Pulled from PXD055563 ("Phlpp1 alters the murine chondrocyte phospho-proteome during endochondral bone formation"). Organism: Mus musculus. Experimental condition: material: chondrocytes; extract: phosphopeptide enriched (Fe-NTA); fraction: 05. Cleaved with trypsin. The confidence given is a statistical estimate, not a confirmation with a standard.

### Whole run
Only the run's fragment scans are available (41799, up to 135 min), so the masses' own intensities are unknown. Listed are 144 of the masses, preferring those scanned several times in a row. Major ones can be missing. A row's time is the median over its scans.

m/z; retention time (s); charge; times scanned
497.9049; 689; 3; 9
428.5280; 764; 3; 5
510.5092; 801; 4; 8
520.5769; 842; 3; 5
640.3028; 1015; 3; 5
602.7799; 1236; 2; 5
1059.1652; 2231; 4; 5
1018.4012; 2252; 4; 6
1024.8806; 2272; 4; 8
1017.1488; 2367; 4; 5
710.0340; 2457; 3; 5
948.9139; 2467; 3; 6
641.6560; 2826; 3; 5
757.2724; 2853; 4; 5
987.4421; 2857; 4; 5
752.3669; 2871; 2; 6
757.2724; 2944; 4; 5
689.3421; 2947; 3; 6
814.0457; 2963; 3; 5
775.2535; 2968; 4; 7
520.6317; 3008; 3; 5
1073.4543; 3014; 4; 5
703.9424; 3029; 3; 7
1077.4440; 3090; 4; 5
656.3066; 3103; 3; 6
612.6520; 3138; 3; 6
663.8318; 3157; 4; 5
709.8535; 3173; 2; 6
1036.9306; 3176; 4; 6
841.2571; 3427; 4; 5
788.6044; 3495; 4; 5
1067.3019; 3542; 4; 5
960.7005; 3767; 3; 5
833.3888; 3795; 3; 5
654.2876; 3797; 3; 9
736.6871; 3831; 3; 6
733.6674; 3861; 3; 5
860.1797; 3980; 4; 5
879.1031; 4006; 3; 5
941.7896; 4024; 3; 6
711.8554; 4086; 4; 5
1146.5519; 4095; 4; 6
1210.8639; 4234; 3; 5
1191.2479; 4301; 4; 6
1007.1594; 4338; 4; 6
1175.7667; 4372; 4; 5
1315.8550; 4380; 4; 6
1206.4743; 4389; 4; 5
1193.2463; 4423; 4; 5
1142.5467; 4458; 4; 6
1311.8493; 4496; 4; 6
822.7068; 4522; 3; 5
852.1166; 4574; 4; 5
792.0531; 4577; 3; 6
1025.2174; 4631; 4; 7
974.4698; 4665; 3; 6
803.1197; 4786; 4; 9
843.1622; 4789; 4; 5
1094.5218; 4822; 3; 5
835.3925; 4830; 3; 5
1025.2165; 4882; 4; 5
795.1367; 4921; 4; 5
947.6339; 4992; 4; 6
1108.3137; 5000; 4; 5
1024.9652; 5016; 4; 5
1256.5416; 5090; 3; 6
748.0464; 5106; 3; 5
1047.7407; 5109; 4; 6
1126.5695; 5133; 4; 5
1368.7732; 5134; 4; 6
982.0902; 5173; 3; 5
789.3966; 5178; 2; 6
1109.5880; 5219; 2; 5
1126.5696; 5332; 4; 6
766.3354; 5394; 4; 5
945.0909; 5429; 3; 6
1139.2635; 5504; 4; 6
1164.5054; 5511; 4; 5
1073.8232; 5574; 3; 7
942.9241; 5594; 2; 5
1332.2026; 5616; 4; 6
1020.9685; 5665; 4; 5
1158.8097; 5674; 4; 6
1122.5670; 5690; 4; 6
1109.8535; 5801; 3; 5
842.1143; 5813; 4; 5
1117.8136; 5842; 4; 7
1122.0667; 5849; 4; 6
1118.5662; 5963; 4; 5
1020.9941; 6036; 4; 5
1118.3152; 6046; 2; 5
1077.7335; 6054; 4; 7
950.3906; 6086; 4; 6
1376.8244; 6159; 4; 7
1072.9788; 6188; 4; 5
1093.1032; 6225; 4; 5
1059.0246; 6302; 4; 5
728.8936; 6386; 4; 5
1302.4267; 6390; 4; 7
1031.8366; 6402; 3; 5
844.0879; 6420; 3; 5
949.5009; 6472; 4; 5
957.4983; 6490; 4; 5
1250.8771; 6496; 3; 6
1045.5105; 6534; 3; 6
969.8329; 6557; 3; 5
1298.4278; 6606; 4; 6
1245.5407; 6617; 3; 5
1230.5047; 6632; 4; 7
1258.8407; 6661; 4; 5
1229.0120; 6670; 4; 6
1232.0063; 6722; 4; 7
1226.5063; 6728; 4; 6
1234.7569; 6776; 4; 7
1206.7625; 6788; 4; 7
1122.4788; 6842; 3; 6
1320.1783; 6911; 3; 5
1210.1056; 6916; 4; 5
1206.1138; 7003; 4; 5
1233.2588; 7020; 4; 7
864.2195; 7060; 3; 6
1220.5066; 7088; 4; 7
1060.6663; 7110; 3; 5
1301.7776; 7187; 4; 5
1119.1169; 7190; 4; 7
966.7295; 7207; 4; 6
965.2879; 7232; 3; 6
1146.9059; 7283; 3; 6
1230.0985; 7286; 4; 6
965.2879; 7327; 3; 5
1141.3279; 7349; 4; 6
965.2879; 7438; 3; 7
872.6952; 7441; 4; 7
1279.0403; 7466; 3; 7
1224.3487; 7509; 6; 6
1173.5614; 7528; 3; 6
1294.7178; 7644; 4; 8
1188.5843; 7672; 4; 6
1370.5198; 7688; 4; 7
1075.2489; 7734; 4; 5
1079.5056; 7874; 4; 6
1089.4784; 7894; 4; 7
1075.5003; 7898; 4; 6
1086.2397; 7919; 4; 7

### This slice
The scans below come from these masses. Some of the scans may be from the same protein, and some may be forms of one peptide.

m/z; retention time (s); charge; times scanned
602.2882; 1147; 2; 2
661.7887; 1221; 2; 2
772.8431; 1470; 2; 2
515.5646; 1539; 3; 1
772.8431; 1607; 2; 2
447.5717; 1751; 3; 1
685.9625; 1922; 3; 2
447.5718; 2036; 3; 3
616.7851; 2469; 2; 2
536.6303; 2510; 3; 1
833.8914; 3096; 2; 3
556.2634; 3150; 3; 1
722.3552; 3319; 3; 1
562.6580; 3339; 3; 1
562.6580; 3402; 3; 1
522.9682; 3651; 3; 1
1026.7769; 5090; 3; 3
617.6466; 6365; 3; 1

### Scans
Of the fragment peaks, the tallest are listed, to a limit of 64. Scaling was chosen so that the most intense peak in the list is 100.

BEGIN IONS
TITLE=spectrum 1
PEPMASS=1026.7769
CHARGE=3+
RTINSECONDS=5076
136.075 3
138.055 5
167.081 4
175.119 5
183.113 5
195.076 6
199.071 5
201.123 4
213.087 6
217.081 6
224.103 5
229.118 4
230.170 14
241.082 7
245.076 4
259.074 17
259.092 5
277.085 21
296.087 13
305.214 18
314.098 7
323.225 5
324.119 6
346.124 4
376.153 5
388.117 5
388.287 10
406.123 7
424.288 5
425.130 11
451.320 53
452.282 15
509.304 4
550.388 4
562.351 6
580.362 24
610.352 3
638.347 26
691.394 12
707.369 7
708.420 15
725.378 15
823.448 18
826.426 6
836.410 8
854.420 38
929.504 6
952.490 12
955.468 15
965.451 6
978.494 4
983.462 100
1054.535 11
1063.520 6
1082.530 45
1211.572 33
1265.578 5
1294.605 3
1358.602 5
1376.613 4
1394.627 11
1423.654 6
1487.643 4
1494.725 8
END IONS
Matches:
#1 [TMTpro]-FGESEEVEM[Oxidation]EVES[Phospho]DEEDQEK[TMTpro] (secure)
From: Splicing factor 3A subunit 1 (Sf3a1, Q8K4Z5)
Identified fragments:
983.46,b(6)
451.32,y(1)
1082.53,b(7)
854.42,b(5)
1211.57,b(8)
638.35,b(3)
580.36,y(2)
277.09,int EM[Oxidation]
823.45,y(4)
305.21,cleaved tag
259.07,int EM[Oxidation]-H2O
725.38,b(4)
452.28,b(1)
708.42,y(3)
955.47,a(6)
952.49,y(5)
691.39,y(3)-NH3
1394.63,y(9)-H3PO4
1054.54,a(7)
836.41,b(5)-H2O
707.37,b(4)-H2O
241.08,int EE-H2O
1423.65,b(10)-CH4SO
562.35,y(2)-H2O
965.45,b(6)-H2O
826.43,a(5)
1063.52,y(6)-H2O
217.08,int ES
376.15,int VEM[Oxidation]
199.07,int ES-H2O
1265.58,y(8)-H3PO4
424.29,a(1)
259.09,int EE
1358.60,b(9)
229.12,int EV
201.12,int EV-CO
1487.64,b(10)
509.30,b(2)
245.08,int DE
346.12,int ESE
1294.61,b(9)-CH4SO
610.35,a(3)

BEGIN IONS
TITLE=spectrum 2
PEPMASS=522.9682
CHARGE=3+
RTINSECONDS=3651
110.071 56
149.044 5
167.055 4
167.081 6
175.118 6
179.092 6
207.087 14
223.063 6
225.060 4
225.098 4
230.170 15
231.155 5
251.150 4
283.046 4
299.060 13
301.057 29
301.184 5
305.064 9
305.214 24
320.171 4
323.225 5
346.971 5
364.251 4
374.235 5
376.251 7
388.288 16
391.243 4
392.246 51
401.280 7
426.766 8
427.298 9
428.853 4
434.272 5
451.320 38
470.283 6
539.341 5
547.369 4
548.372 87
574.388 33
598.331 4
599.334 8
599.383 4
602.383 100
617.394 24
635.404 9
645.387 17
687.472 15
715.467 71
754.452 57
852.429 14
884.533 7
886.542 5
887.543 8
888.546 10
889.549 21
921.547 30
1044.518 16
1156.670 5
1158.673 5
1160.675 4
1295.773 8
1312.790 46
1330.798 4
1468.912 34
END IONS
Matches:
#1 [TMTpro]-SPIIHS[Phospho]PK[TMTpro] (secure)
From: PCF11 cleavage and polyadenylation factor subunit (Pcf11, A0A9S4HM55)
Identified fragments:
602.38,b(3)
548.37,y(2)
715.47,b(4)
754.45,y(4)-H3PO4
110.07,Imm-H
392.25,b(1)
451.32,y(1)
574.39,a(3)
921.55,b(6)-H3PO4
305.21,cleaved tag
617.39,y(3)-H3PO4
687.47,a(4)
852.43,y(4)
305.06,int HS[Phospho]
426.77,b(5)²⁺
539.34,y(7)-H3PO4²⁺
434.27,y(5)-H3PO4²⁺
364.25,a(1)
251.15,int IH

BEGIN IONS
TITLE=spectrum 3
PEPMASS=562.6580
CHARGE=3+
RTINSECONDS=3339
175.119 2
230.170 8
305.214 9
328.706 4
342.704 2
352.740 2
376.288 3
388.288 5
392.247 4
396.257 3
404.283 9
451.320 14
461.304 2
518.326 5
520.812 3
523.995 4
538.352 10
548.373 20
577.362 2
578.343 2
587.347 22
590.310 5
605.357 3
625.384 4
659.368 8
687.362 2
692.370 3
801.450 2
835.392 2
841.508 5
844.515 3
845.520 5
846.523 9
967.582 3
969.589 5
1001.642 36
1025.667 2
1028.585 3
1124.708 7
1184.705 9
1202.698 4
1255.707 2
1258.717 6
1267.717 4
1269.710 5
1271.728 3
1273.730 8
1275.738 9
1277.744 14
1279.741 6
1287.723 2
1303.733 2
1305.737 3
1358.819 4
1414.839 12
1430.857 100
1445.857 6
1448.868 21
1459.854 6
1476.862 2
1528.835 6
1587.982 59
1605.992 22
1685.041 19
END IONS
Matches:
#1 [TMTpro]-VNS[Phospho]PLSRPK[TMTpro] (secure)
From: Chromodomain Y-like protein 2 (Cdyl2, Q9D5D8)
Identified fragments:
1001.64,y(6)
587.35,b(3)-H3PO4
548.37,y(2)
451.32,y(1)
1184.71,y(8)-H3PO4
305.21,cleaved tag
404.28,b(1)
518.33,b(2)
520.81,b(7)-H3PO4²⁺
376.29,a(1)
396.26,y(4)²⁺
352.74,y(3)²⁺

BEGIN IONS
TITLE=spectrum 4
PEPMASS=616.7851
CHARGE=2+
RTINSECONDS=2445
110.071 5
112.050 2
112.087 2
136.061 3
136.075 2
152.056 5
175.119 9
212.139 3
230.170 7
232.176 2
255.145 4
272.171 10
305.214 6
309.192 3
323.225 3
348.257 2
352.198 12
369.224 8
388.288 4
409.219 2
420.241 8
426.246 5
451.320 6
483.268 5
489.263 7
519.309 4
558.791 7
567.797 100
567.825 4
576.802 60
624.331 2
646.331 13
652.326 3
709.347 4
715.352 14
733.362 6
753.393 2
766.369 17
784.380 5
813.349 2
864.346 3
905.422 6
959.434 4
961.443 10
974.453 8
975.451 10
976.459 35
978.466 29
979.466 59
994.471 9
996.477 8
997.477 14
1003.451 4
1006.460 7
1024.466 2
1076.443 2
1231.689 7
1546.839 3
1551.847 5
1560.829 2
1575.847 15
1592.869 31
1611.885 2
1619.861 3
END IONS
Matches:
#1 [TMTpro]-DS[Phospho]YGGPPR (secure)
From: RNA binding motif protein, X-linked-like-1 (Rbmxl1, Q91VM5)
Identified fragments:
567.80,p-H3PO4²⁺
766.37,b(5)-H3PO4
715.35,y(7)-H3PO4
646.33,y(6)
352.20,y(3)-NH3
272.17,y(2)
175.12,y(1)
369.22,y(3)
420.24,b(1)
489.26,b(2)-H3PO4
305.21,cleaved tag
426.25,y(4)
483.27,y(5)
255.15,y(2)-NH3
709.35,b(4)-H3PO4
864.35,b(5)
652.33,b(3)-H3PO4
112.09,Imm-R-NH3
136.08,Imm-Y
409.22,y(4)-NH3

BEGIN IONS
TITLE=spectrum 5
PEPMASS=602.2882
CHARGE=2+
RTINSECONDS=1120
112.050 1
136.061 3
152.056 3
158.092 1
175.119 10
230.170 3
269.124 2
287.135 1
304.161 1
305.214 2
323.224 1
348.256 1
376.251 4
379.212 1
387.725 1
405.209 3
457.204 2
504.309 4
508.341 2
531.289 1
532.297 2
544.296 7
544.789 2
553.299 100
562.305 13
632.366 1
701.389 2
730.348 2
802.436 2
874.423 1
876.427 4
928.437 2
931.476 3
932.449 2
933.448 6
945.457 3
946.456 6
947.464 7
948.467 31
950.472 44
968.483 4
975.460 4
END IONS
Matches:
#1 [TMTpro]-AQQS[Phospho]TER (secure)
From: Nuclear receptor-binding factor 2 (Nrbf2, Q8VCQ3)
Identified fragments:
553.30,p-H3PO4²⁺
175.12,y(1)
376.25,b(1)
504.31,b(2)
405.21,y(3)
931.48,b(6)-H3PO4
701.39,b(4)-H3PO4
730.35,y(6)-H3PO4
305.21,cleaved tag
802.44,b(5)-H3PO4
632.37,b(3)
304.16,y(2)
348.26,a(1)
158.09,y(1)-NH3
287.14,y(2)-NH3

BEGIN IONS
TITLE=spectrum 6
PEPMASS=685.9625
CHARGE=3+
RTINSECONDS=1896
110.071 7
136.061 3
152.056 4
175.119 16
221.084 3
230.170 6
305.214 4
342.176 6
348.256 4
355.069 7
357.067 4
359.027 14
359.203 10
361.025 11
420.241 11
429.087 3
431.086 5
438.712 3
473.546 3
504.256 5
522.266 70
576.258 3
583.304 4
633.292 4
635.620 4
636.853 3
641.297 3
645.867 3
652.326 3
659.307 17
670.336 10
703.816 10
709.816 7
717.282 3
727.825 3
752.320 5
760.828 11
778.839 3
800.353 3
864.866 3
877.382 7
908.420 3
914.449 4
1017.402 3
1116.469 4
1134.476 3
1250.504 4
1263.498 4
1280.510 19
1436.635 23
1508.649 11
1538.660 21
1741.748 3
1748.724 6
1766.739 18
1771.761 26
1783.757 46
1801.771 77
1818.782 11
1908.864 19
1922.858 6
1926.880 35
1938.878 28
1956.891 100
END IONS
Matches:
#1 [TMTpro]-DYSHS[Phospho]SSRDDYPSR (probable)
From: RNA binding motif protein, X-linked-like-1 (Rbmxl1, Q91VM5)
Identified fragments:
522.27,y(4)
1436.64,b(10)-H3PO4
1538.66,y(13)-H3PO4
175.12,y(1)
420.24,b(1)
359.20,y(3)
670.34,b(3)
110.07,Imm-H
342.18,y(3)-NH3
752.32,y(6)
504.26,y(4)-H2O
305.21,cleaved tag
583.30,b(2)
908.42,y(7)
800.35,b(11)-H3PO4²⁺
576.26,y(10)-H3PO4²⁺
652.33,b(3)-H2O
438.71,b(5)-H3PO4²⁺

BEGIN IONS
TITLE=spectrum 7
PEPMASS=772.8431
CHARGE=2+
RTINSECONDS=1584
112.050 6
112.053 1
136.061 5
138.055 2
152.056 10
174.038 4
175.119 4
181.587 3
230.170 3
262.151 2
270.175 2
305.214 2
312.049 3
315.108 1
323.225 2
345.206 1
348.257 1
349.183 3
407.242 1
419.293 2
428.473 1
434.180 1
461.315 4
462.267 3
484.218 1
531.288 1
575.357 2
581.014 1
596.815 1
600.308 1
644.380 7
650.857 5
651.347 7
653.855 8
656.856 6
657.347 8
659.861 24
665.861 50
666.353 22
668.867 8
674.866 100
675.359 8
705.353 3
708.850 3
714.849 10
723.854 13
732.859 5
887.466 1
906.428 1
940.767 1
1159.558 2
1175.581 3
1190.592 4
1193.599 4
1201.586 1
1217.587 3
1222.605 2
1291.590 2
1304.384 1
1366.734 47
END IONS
Matches:
#1 [TMTpro]-RNS[Phospho]SSS[Phospho]LSSR (favoured)
#2 [TMTpro]-RNS[Phospho]SS[Phospho]SLSSR (outside chance)
#3 [TMTpro]-RNS[Phospho]S[Phospho]SSLSSR (outside chance)
From: Rho GTPase-activating protein 7 (Dlc1, Q9R0Z9)
Identified fragments under the best match:
723.85,p-H3PO4²⁺
644.38,b(3)-H3PO4
461.32,b(1)
175.12,y(1)
705.35,y(7)-H3PO4
462.27,y(4)
349.18,y(3)
262.15,y(2)
575.36,b(2)
305.21,cleaved tag
531.29,y(5)-H3PO4

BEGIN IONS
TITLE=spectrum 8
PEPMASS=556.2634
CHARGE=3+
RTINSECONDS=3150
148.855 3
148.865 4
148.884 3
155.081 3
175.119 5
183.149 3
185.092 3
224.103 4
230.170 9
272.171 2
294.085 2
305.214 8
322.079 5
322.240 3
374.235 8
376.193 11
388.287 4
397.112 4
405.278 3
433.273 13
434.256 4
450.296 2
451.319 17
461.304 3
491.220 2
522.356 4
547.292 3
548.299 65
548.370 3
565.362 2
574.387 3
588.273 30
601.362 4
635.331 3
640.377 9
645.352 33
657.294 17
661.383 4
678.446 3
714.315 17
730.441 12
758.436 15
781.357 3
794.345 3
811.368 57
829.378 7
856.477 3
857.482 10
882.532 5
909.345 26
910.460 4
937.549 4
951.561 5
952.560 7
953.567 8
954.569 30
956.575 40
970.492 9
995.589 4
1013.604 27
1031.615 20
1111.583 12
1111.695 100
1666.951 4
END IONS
Matches:
#1 [TMTpro]-QDPIPGS[Phospho]PDNSR (secure)
From: Rho GTPase-activating protein 7 (Dlc1, Q9R0Z9)
Identified fragments:
548.30,b(2)
811.37,y(8)-H3PO4
645.35,b(3)
588.27,y(5)
909.35,y(8)
714.32,y(7)-H3PO4
657.29,y(6)-H3PO4
758.44,b(4)
433.27,b(1)
730.44,a(4)
376.19,y(3)
305.21,cleaved tag
175.12,y(1)
322.08,int PGS[Phospho]
405.28,a(1)
491.22,y(4)

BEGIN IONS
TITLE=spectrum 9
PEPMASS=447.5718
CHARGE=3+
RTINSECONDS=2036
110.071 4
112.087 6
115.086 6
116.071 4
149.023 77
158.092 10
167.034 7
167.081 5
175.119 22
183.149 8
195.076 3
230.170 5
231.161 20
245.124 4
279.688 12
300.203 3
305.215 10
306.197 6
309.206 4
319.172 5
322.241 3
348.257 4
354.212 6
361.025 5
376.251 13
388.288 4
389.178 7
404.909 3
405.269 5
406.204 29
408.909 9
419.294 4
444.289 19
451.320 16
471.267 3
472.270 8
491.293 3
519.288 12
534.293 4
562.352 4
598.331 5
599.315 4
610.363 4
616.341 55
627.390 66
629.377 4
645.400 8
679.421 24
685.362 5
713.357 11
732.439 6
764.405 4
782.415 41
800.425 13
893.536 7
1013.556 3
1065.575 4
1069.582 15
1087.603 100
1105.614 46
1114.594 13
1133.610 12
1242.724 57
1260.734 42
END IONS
Matches:
#1 [TMTpro]-RPS[Phospho]PISGSR (secure)
From: PCF11 cleavage and polyadenylation factor subunit (Pcf11, A0A9S4HM55)
Identified fragments:
627.39,b(3)-H3PO4
616.34,y(6)
782.42,y(8)-H3PO4
406.20,y(4)
175.12,y(1)
231.16,b(1)²⁺
519.29,y(5)
279.69,b(2)²⁺
305.22,cleaved tag
158.09,y(1)-NH3
389.18,y(4)-NH3
112.09,Imm-R-NH3
598.33,y(6)-H2O
685.36,y(7)-H3PO4
319.17,y(3)
245.12,y(2)-NH3
599.32,y(6)-NH3
491.29,b(7)-H3PO4²⁺

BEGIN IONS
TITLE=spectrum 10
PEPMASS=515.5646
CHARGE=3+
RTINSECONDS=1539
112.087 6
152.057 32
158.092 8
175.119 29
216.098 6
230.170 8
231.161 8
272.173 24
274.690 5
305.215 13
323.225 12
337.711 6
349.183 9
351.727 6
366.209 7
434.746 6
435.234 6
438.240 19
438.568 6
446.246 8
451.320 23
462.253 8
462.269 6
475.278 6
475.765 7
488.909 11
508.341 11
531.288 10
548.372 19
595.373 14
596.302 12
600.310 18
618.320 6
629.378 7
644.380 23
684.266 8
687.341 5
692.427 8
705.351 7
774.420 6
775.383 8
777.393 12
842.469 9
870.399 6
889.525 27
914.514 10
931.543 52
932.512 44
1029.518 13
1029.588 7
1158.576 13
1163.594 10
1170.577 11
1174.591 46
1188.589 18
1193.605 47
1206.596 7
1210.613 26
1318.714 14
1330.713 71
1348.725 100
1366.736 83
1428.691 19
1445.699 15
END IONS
Matches:
#1 [TMTpro]-RNS[Phospho]SSS[Phospho]LSSR (favoured)
#2 [TMTpro]-RNS[Phospho]SS[Phospho]SLSSR (outside chance)
From: Rho GTPase-activating protein 7 (Dlc1, Q9R0Z9)
Identified fragments under the best match:
175.12,y(1)
644.38,b(3)-H3PO4
305.22,cleaved tag
531.29,y(5)-H3PO4
349.18,y(3)
158.09,y(1)-NH3
231.16,b(1)²⁺
366.21,b(4)-H3PO4²⁺
705.35,y(7)-H3PO4
462.27,y(4)
112.09,Imm-R-NH3
618.32,y(6)-H3PO4

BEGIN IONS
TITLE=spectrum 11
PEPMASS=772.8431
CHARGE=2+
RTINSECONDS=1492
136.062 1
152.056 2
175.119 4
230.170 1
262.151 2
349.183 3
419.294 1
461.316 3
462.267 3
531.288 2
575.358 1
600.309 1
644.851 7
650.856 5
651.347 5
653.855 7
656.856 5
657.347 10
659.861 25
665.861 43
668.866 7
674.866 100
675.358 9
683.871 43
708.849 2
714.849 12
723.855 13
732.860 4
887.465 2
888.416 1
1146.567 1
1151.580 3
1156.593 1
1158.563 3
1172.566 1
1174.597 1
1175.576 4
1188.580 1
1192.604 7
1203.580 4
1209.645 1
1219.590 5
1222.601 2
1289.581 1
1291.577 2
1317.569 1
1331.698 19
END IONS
Matches:
#1 [TMTpro]-RNS[Phospho]SSS[Phospho]LSSR (outside chance)
#2 [TMTpro]-RNSS[Phospho]SS[Phospho]LSSR (outside chance)
#3 [TMTpro]-RNSSS[Phospho]S[Phospho]LSSR (outside chance)
#4 [TMTpro]-RNS[Phospho]SS[Phospho]SLSSR (outside chance)
From: Rho GTPase-activating protein 7 (Dlc1, Q9R0Z9), if the peptide is right
Identified fragments under the best match:
723.86,p-H3PO4²⁺
175.12,y(1)
462.27,y(4)
461.32,b(1)
349.18,y(3)
262.15,y(2)
531.29,y(5)-H3PO4
575.36,b(2)

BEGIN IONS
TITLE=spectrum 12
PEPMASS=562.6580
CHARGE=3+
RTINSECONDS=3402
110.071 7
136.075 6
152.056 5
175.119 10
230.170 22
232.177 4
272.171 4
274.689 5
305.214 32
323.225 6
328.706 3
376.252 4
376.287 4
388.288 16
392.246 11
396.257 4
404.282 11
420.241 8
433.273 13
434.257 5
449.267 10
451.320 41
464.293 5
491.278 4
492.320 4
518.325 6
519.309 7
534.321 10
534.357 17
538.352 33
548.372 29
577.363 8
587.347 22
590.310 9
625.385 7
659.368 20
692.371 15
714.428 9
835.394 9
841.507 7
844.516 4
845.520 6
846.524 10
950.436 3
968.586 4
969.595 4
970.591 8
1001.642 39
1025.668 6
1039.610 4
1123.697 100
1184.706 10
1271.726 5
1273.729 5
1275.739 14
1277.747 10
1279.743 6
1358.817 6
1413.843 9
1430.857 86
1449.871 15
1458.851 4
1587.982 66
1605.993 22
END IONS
The same precursor as scan 3. The peaks in common include that scan's b(1), b(2), y(1), y(2), y(4)²⁺ and y(6).
Matches:
#1 [TMTpro]-VNS[Phospho]PLSRPK[TMTpro] (secure)
From: Chromodomain Y-like protein 2 (Cdyl2, Q9D5D8)
Identified fragments:
451.32,y(1)
1001.64,y(6)
305.21,cleaved tag
548.37,y(2)
587.35,b(3)-H3PO4
404.28,b(1)
1184.71,y(8)-H3PO4
518.33,b(2)
274.69,y(2)²⁺
492.32,y(6)-H2O²⁺
376.29,a(1)
396.26,y(4)²⁺

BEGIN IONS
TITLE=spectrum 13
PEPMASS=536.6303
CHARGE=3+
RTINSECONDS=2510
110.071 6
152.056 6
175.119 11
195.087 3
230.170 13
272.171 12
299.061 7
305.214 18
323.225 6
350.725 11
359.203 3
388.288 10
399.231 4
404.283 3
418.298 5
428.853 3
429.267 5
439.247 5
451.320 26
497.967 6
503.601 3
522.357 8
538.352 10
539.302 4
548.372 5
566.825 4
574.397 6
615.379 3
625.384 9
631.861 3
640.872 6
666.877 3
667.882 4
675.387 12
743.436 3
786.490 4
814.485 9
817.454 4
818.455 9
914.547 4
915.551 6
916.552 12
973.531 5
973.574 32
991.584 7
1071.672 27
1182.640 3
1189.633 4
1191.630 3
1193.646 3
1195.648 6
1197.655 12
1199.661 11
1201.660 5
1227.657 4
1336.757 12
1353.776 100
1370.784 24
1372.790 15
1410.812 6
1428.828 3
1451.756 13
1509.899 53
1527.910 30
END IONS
Matches:
#1 [TMTpro]-LRGS[Phospho]NASSK[TMTpro] (probable)
From: Peroxisomal 2,4-dienoyl-CoA reductase [(3E)-enoyl-CoA-producing] (Decr2, Q9WV68)
Identified fragments:
451.32,y(1)
305.21,cleaved tag
350.73,b(4)-H3PO4²⁺
538.35,y(2)
625.38,y(3)
814.49,b(5)-H3PO4
574.40,b(2)
418.30,b(1)

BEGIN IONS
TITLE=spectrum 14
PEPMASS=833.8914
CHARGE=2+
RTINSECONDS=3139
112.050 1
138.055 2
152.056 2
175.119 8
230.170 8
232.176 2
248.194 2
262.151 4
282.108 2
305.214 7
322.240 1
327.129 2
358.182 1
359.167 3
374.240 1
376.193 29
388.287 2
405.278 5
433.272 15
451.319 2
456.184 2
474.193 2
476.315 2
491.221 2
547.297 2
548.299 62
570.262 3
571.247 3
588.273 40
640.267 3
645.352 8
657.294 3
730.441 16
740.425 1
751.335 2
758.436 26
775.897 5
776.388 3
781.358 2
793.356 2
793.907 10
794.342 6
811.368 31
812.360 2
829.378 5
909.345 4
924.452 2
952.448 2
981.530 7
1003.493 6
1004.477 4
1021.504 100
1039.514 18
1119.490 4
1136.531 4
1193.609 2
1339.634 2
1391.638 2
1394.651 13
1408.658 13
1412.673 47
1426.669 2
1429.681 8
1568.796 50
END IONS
The same neutral mass as scan 8, in a different charge state and at about the same time. The peaks in common include scan 8's b(2), b(3), b(4), y(1), y(3), y(4), y(5) and y(8).
Matches:
#1 [TMTpro]-QDPIPGS[Phospho]PDNSR (secure)
From: Rho GTPase-activating protein 7 (Dlc1, Q9R0Z9)
Identified fragments:
1021.50,y(10)-H3PO4
548.30,b(2)
588.27,y(5)
811.37,y(8)-H3PO4
376.19,y(3)
758.44,b(4)
730.44,a(4)
433.27,b(1)
175.12,y(1)
645.35,b(3)
981.53,b(7)-H3PO4
305.21,cleaved tag
405.28,a(1)
262.15,y(2)
1119.49,y(10)
1136.53,y(11)-H3PO4
909.35,y(8)
359.17,y(3)-NH3
571.25,y(5)-NH3
657.29,y(6)-H3PO4
570.26,y(5)-H2O
1193.61,b(9)-H3PO4
327.13,int PDN
491.22,y(4)
924.45,y(9)-H3PO4
474.19,y(4)-NH3
740.43,b(4)-H2O
358.18,y(3)-H2O

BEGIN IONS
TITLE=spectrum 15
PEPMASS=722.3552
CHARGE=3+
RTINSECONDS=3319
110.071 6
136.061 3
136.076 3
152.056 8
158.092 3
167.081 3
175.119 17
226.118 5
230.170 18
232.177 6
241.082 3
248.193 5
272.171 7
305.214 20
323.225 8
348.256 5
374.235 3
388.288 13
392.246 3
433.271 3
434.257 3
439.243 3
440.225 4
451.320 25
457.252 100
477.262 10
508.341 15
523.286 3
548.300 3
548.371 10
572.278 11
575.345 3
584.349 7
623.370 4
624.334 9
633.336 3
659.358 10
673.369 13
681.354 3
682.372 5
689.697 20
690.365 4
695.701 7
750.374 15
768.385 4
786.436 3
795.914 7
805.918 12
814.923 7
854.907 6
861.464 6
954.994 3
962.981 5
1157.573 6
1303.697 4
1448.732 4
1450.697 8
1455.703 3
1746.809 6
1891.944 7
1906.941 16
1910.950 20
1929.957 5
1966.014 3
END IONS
Matches:
#1 [TMTpro]-GDFGS[Phospho]PK[TMTpro]TDDPQGR (probable)
From: Damage specific DNA binding protein 1 (Ddb1, A0A494BAF6)
Identified fragments:
457.25,y(4)
305.21,cleaved tag
689.70,p-H3PO4³⁺
175.12,y(1)
750.37,b(5)-H3PO4
805.92,b(10)-H3PO4²⁺
572.28,y(5)
659.36,y(9)²⁺
477.26,b(2)
624.33,b(3)
795.91,y(12)-H3PO4²⁺
861.46,int PK[TMTpro]TDD
854.91,b(10)²⁺
226.12,int PQ
440.23,y(4)-NH3
439.24,y(4)-H2O
158.09,y(1)-NH3
681.35,b(4)

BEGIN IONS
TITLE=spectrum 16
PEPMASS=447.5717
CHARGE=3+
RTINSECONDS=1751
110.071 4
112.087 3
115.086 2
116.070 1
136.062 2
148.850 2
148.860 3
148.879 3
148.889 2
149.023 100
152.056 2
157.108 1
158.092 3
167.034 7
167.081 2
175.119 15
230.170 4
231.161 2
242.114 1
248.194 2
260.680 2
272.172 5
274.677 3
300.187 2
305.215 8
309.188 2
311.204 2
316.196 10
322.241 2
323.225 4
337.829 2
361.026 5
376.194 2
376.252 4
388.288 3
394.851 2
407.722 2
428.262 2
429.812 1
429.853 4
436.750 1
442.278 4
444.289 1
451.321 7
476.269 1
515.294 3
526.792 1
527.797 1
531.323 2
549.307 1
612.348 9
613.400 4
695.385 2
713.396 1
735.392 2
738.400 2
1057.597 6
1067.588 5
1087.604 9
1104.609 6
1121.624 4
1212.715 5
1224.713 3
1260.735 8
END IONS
Matches:
#1 [TMTpro]-RST[Phospho]PSGPVR (probable)
#2 [TMTpro]-RS[Phospho]TPSGPVR (outside chance)
From: RNA binding motif protein, X-linked-like-1 (Rbmxl1, Q91VM5)
Identified fragments under the best match:
175.12,y(1)
316.20,b(3)-H3PO4²⁺
612.35,y(6)
305.22,cleaved tag
274.68,b(2)²⁺
112.09,Imm-R-NH3
158.09,y(1)-NH3
515.29,y(5)
231.16,b(1)²⁺
428.26,y(4)
695.39,y(7)-H3PO4
531.32,b(2)-NH3
436.75,b(6)-H3PO4²⁺
157.11,y(1)-H2O

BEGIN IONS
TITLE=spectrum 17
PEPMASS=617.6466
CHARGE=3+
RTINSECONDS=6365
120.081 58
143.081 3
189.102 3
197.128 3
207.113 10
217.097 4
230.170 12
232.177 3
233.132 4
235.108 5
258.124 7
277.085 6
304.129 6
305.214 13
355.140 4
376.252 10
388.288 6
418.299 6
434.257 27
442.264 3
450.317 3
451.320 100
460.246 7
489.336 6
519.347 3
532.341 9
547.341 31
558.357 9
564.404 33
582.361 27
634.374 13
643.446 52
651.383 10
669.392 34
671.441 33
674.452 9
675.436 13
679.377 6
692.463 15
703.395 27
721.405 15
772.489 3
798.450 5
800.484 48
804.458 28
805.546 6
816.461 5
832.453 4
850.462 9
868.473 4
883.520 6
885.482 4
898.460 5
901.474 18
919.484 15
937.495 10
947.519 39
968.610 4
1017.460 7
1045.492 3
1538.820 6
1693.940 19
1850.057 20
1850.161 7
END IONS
Matches:
#1 [TMTpro]-ELSSFS[Phospho]FSMK[TMTpro] (secure)
From: Rho GTPase-activating protein 7 (Dlc1, Q9R0Z9)
Identified fragments:
451.32,y(1)
120.08,Imm-F
669.39,y(3)
547.34,b(2)
434.26,b(1)
582.36,y(2)
703.40,b(4)-H2O
721.41,b(4)
634.37,b(3)
305.21,cleaved tag
651.38,y(3)-H2O
207.11,int SF-CO
937.50,b(6)-H3PO4
850.46,b(5)-H2O
1017.46,b(6)-H2O
798.45,y(4)-H2O
816.46,y(4)
235.11,int SF
885.48,y(5)-H3PO4
868.47,b(5)
217.10,int SF-H2O
519.35,a(2)

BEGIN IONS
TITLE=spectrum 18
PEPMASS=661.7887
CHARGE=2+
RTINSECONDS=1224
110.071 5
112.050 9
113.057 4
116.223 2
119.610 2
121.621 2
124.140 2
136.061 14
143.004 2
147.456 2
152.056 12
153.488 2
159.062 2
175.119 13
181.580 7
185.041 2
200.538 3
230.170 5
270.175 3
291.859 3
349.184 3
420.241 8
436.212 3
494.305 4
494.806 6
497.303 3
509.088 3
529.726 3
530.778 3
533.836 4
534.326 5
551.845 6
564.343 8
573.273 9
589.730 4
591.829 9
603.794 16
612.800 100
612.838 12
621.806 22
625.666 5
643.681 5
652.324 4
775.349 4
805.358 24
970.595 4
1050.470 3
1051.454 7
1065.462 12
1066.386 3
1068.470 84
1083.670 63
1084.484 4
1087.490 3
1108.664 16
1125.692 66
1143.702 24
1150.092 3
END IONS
Matches:
#1 [TMTpro]-DYS[Phospho]HSSSR (secure)
From: RNA binding motif protein, X-linked-like-1 (Rbmxl1, Q91VM5)
Identified fragments:
612.80,p-H3PO4²⁺
805.36,y(7)-H3PO4
175.12,y(1)
573.27,y(5)
420.24,b(1)
110.07,Imm-H
652.32,b(3)-H3PO4
349.18,y(3)
436.21,y(4)

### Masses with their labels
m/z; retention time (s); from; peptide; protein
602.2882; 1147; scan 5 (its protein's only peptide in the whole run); [TMTpro]-AQQS[Phospho]TER; Nrbf2 (rests on one peptide)
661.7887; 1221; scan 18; [TMTpro]-DYS[Phospho]HSSSR; Rbmxl1
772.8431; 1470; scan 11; [TMTpro]-RNS[Phospho]SSS[Phospho]LSSR (only a guess); Dlc1, if the peptide is right
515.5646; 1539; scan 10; [TMTpro]-RNS[Phospho]SSS[Phospho]LSSR (site uncertain); Dlc1
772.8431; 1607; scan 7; [TMTpro]-RNS[Phospho]SSS[Phospho]LSSR (site uncertain); Dlc1
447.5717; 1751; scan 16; [TMTpro]-RST[Phospho]PSGPVR (site uncertain); Rbmxl1
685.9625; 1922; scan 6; [TMTpro]-DYSHS[Phospho]SSRDDYPSR; Rbmxl1
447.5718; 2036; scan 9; [TMTpro]-RPS[Phospho]PISGSR; Pcf11
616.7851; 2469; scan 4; [TMTpro]-DS[Phospho]YGGPPR; Rbmxl1
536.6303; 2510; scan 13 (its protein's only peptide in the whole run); [TMTpro]-LRGS[Phospho]NASSK[TMTpro]; Decr2 (rests on one peptide)
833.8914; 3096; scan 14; [TMTpro]-QDPIPGS[Phospho]PDNSR; Dlc1
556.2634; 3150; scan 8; [TMTpro]-QDPIPGS[Phospho]PDNSR; Dlc1
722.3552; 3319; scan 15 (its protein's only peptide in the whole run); [TMTpro]-GDFGS[Phospho]PK[TMTpro]TDDPQGR; Ddb1 (rests on one peptide)
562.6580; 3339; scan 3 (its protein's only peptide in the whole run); [TMTpro]-VNS[Phospho]PLSRPK[TMTpro]; Cdyl2 (rests on one peptide)
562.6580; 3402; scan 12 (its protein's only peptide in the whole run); [TMTpro]-VNS[Phospho]PLSRPK[TMTpro]; Cdyl2 (rests on one peptide)
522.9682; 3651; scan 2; [TMTpro]-SPIIHS[Phospho]PK[TMTpro]; Pcf11
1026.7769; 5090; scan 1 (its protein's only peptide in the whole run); [TMTpro]-FGESEEVEM[Oxidation]EVES[Phospho]DEEDQEK[TMTpro]; Sf3a1 (rests on one peptide)
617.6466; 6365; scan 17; [TMTpro]-ELSSFS[Phospho]FSMK[TMTpro]; Dlc1

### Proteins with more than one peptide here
- Scans 2 and 9: 2 peptides of PCF11 cleavage and polyadenylation factor subunit (Pcf11, A0A9S4HM55). These scans cover residues 282-289 and 590-598 of its 1476 residues.
- Scans 4, 6, 16 and 18: 4 peptides of RNA binding motif protein, X-linked-like-1 (Rbmxl1, Q91VM5). These scans cover residues 161-169, 185-192 and 242-255 of its 388 residues.
- Scans 7, 8, 10, 14 and 17: 3 peptides of Rho GTPase-activating protein 7 (Dlc1, Q9R0Z9). These scans cover residues 123-134, 209-218 and 430-439 of its 1092 residues. Scan 11 may belong here too.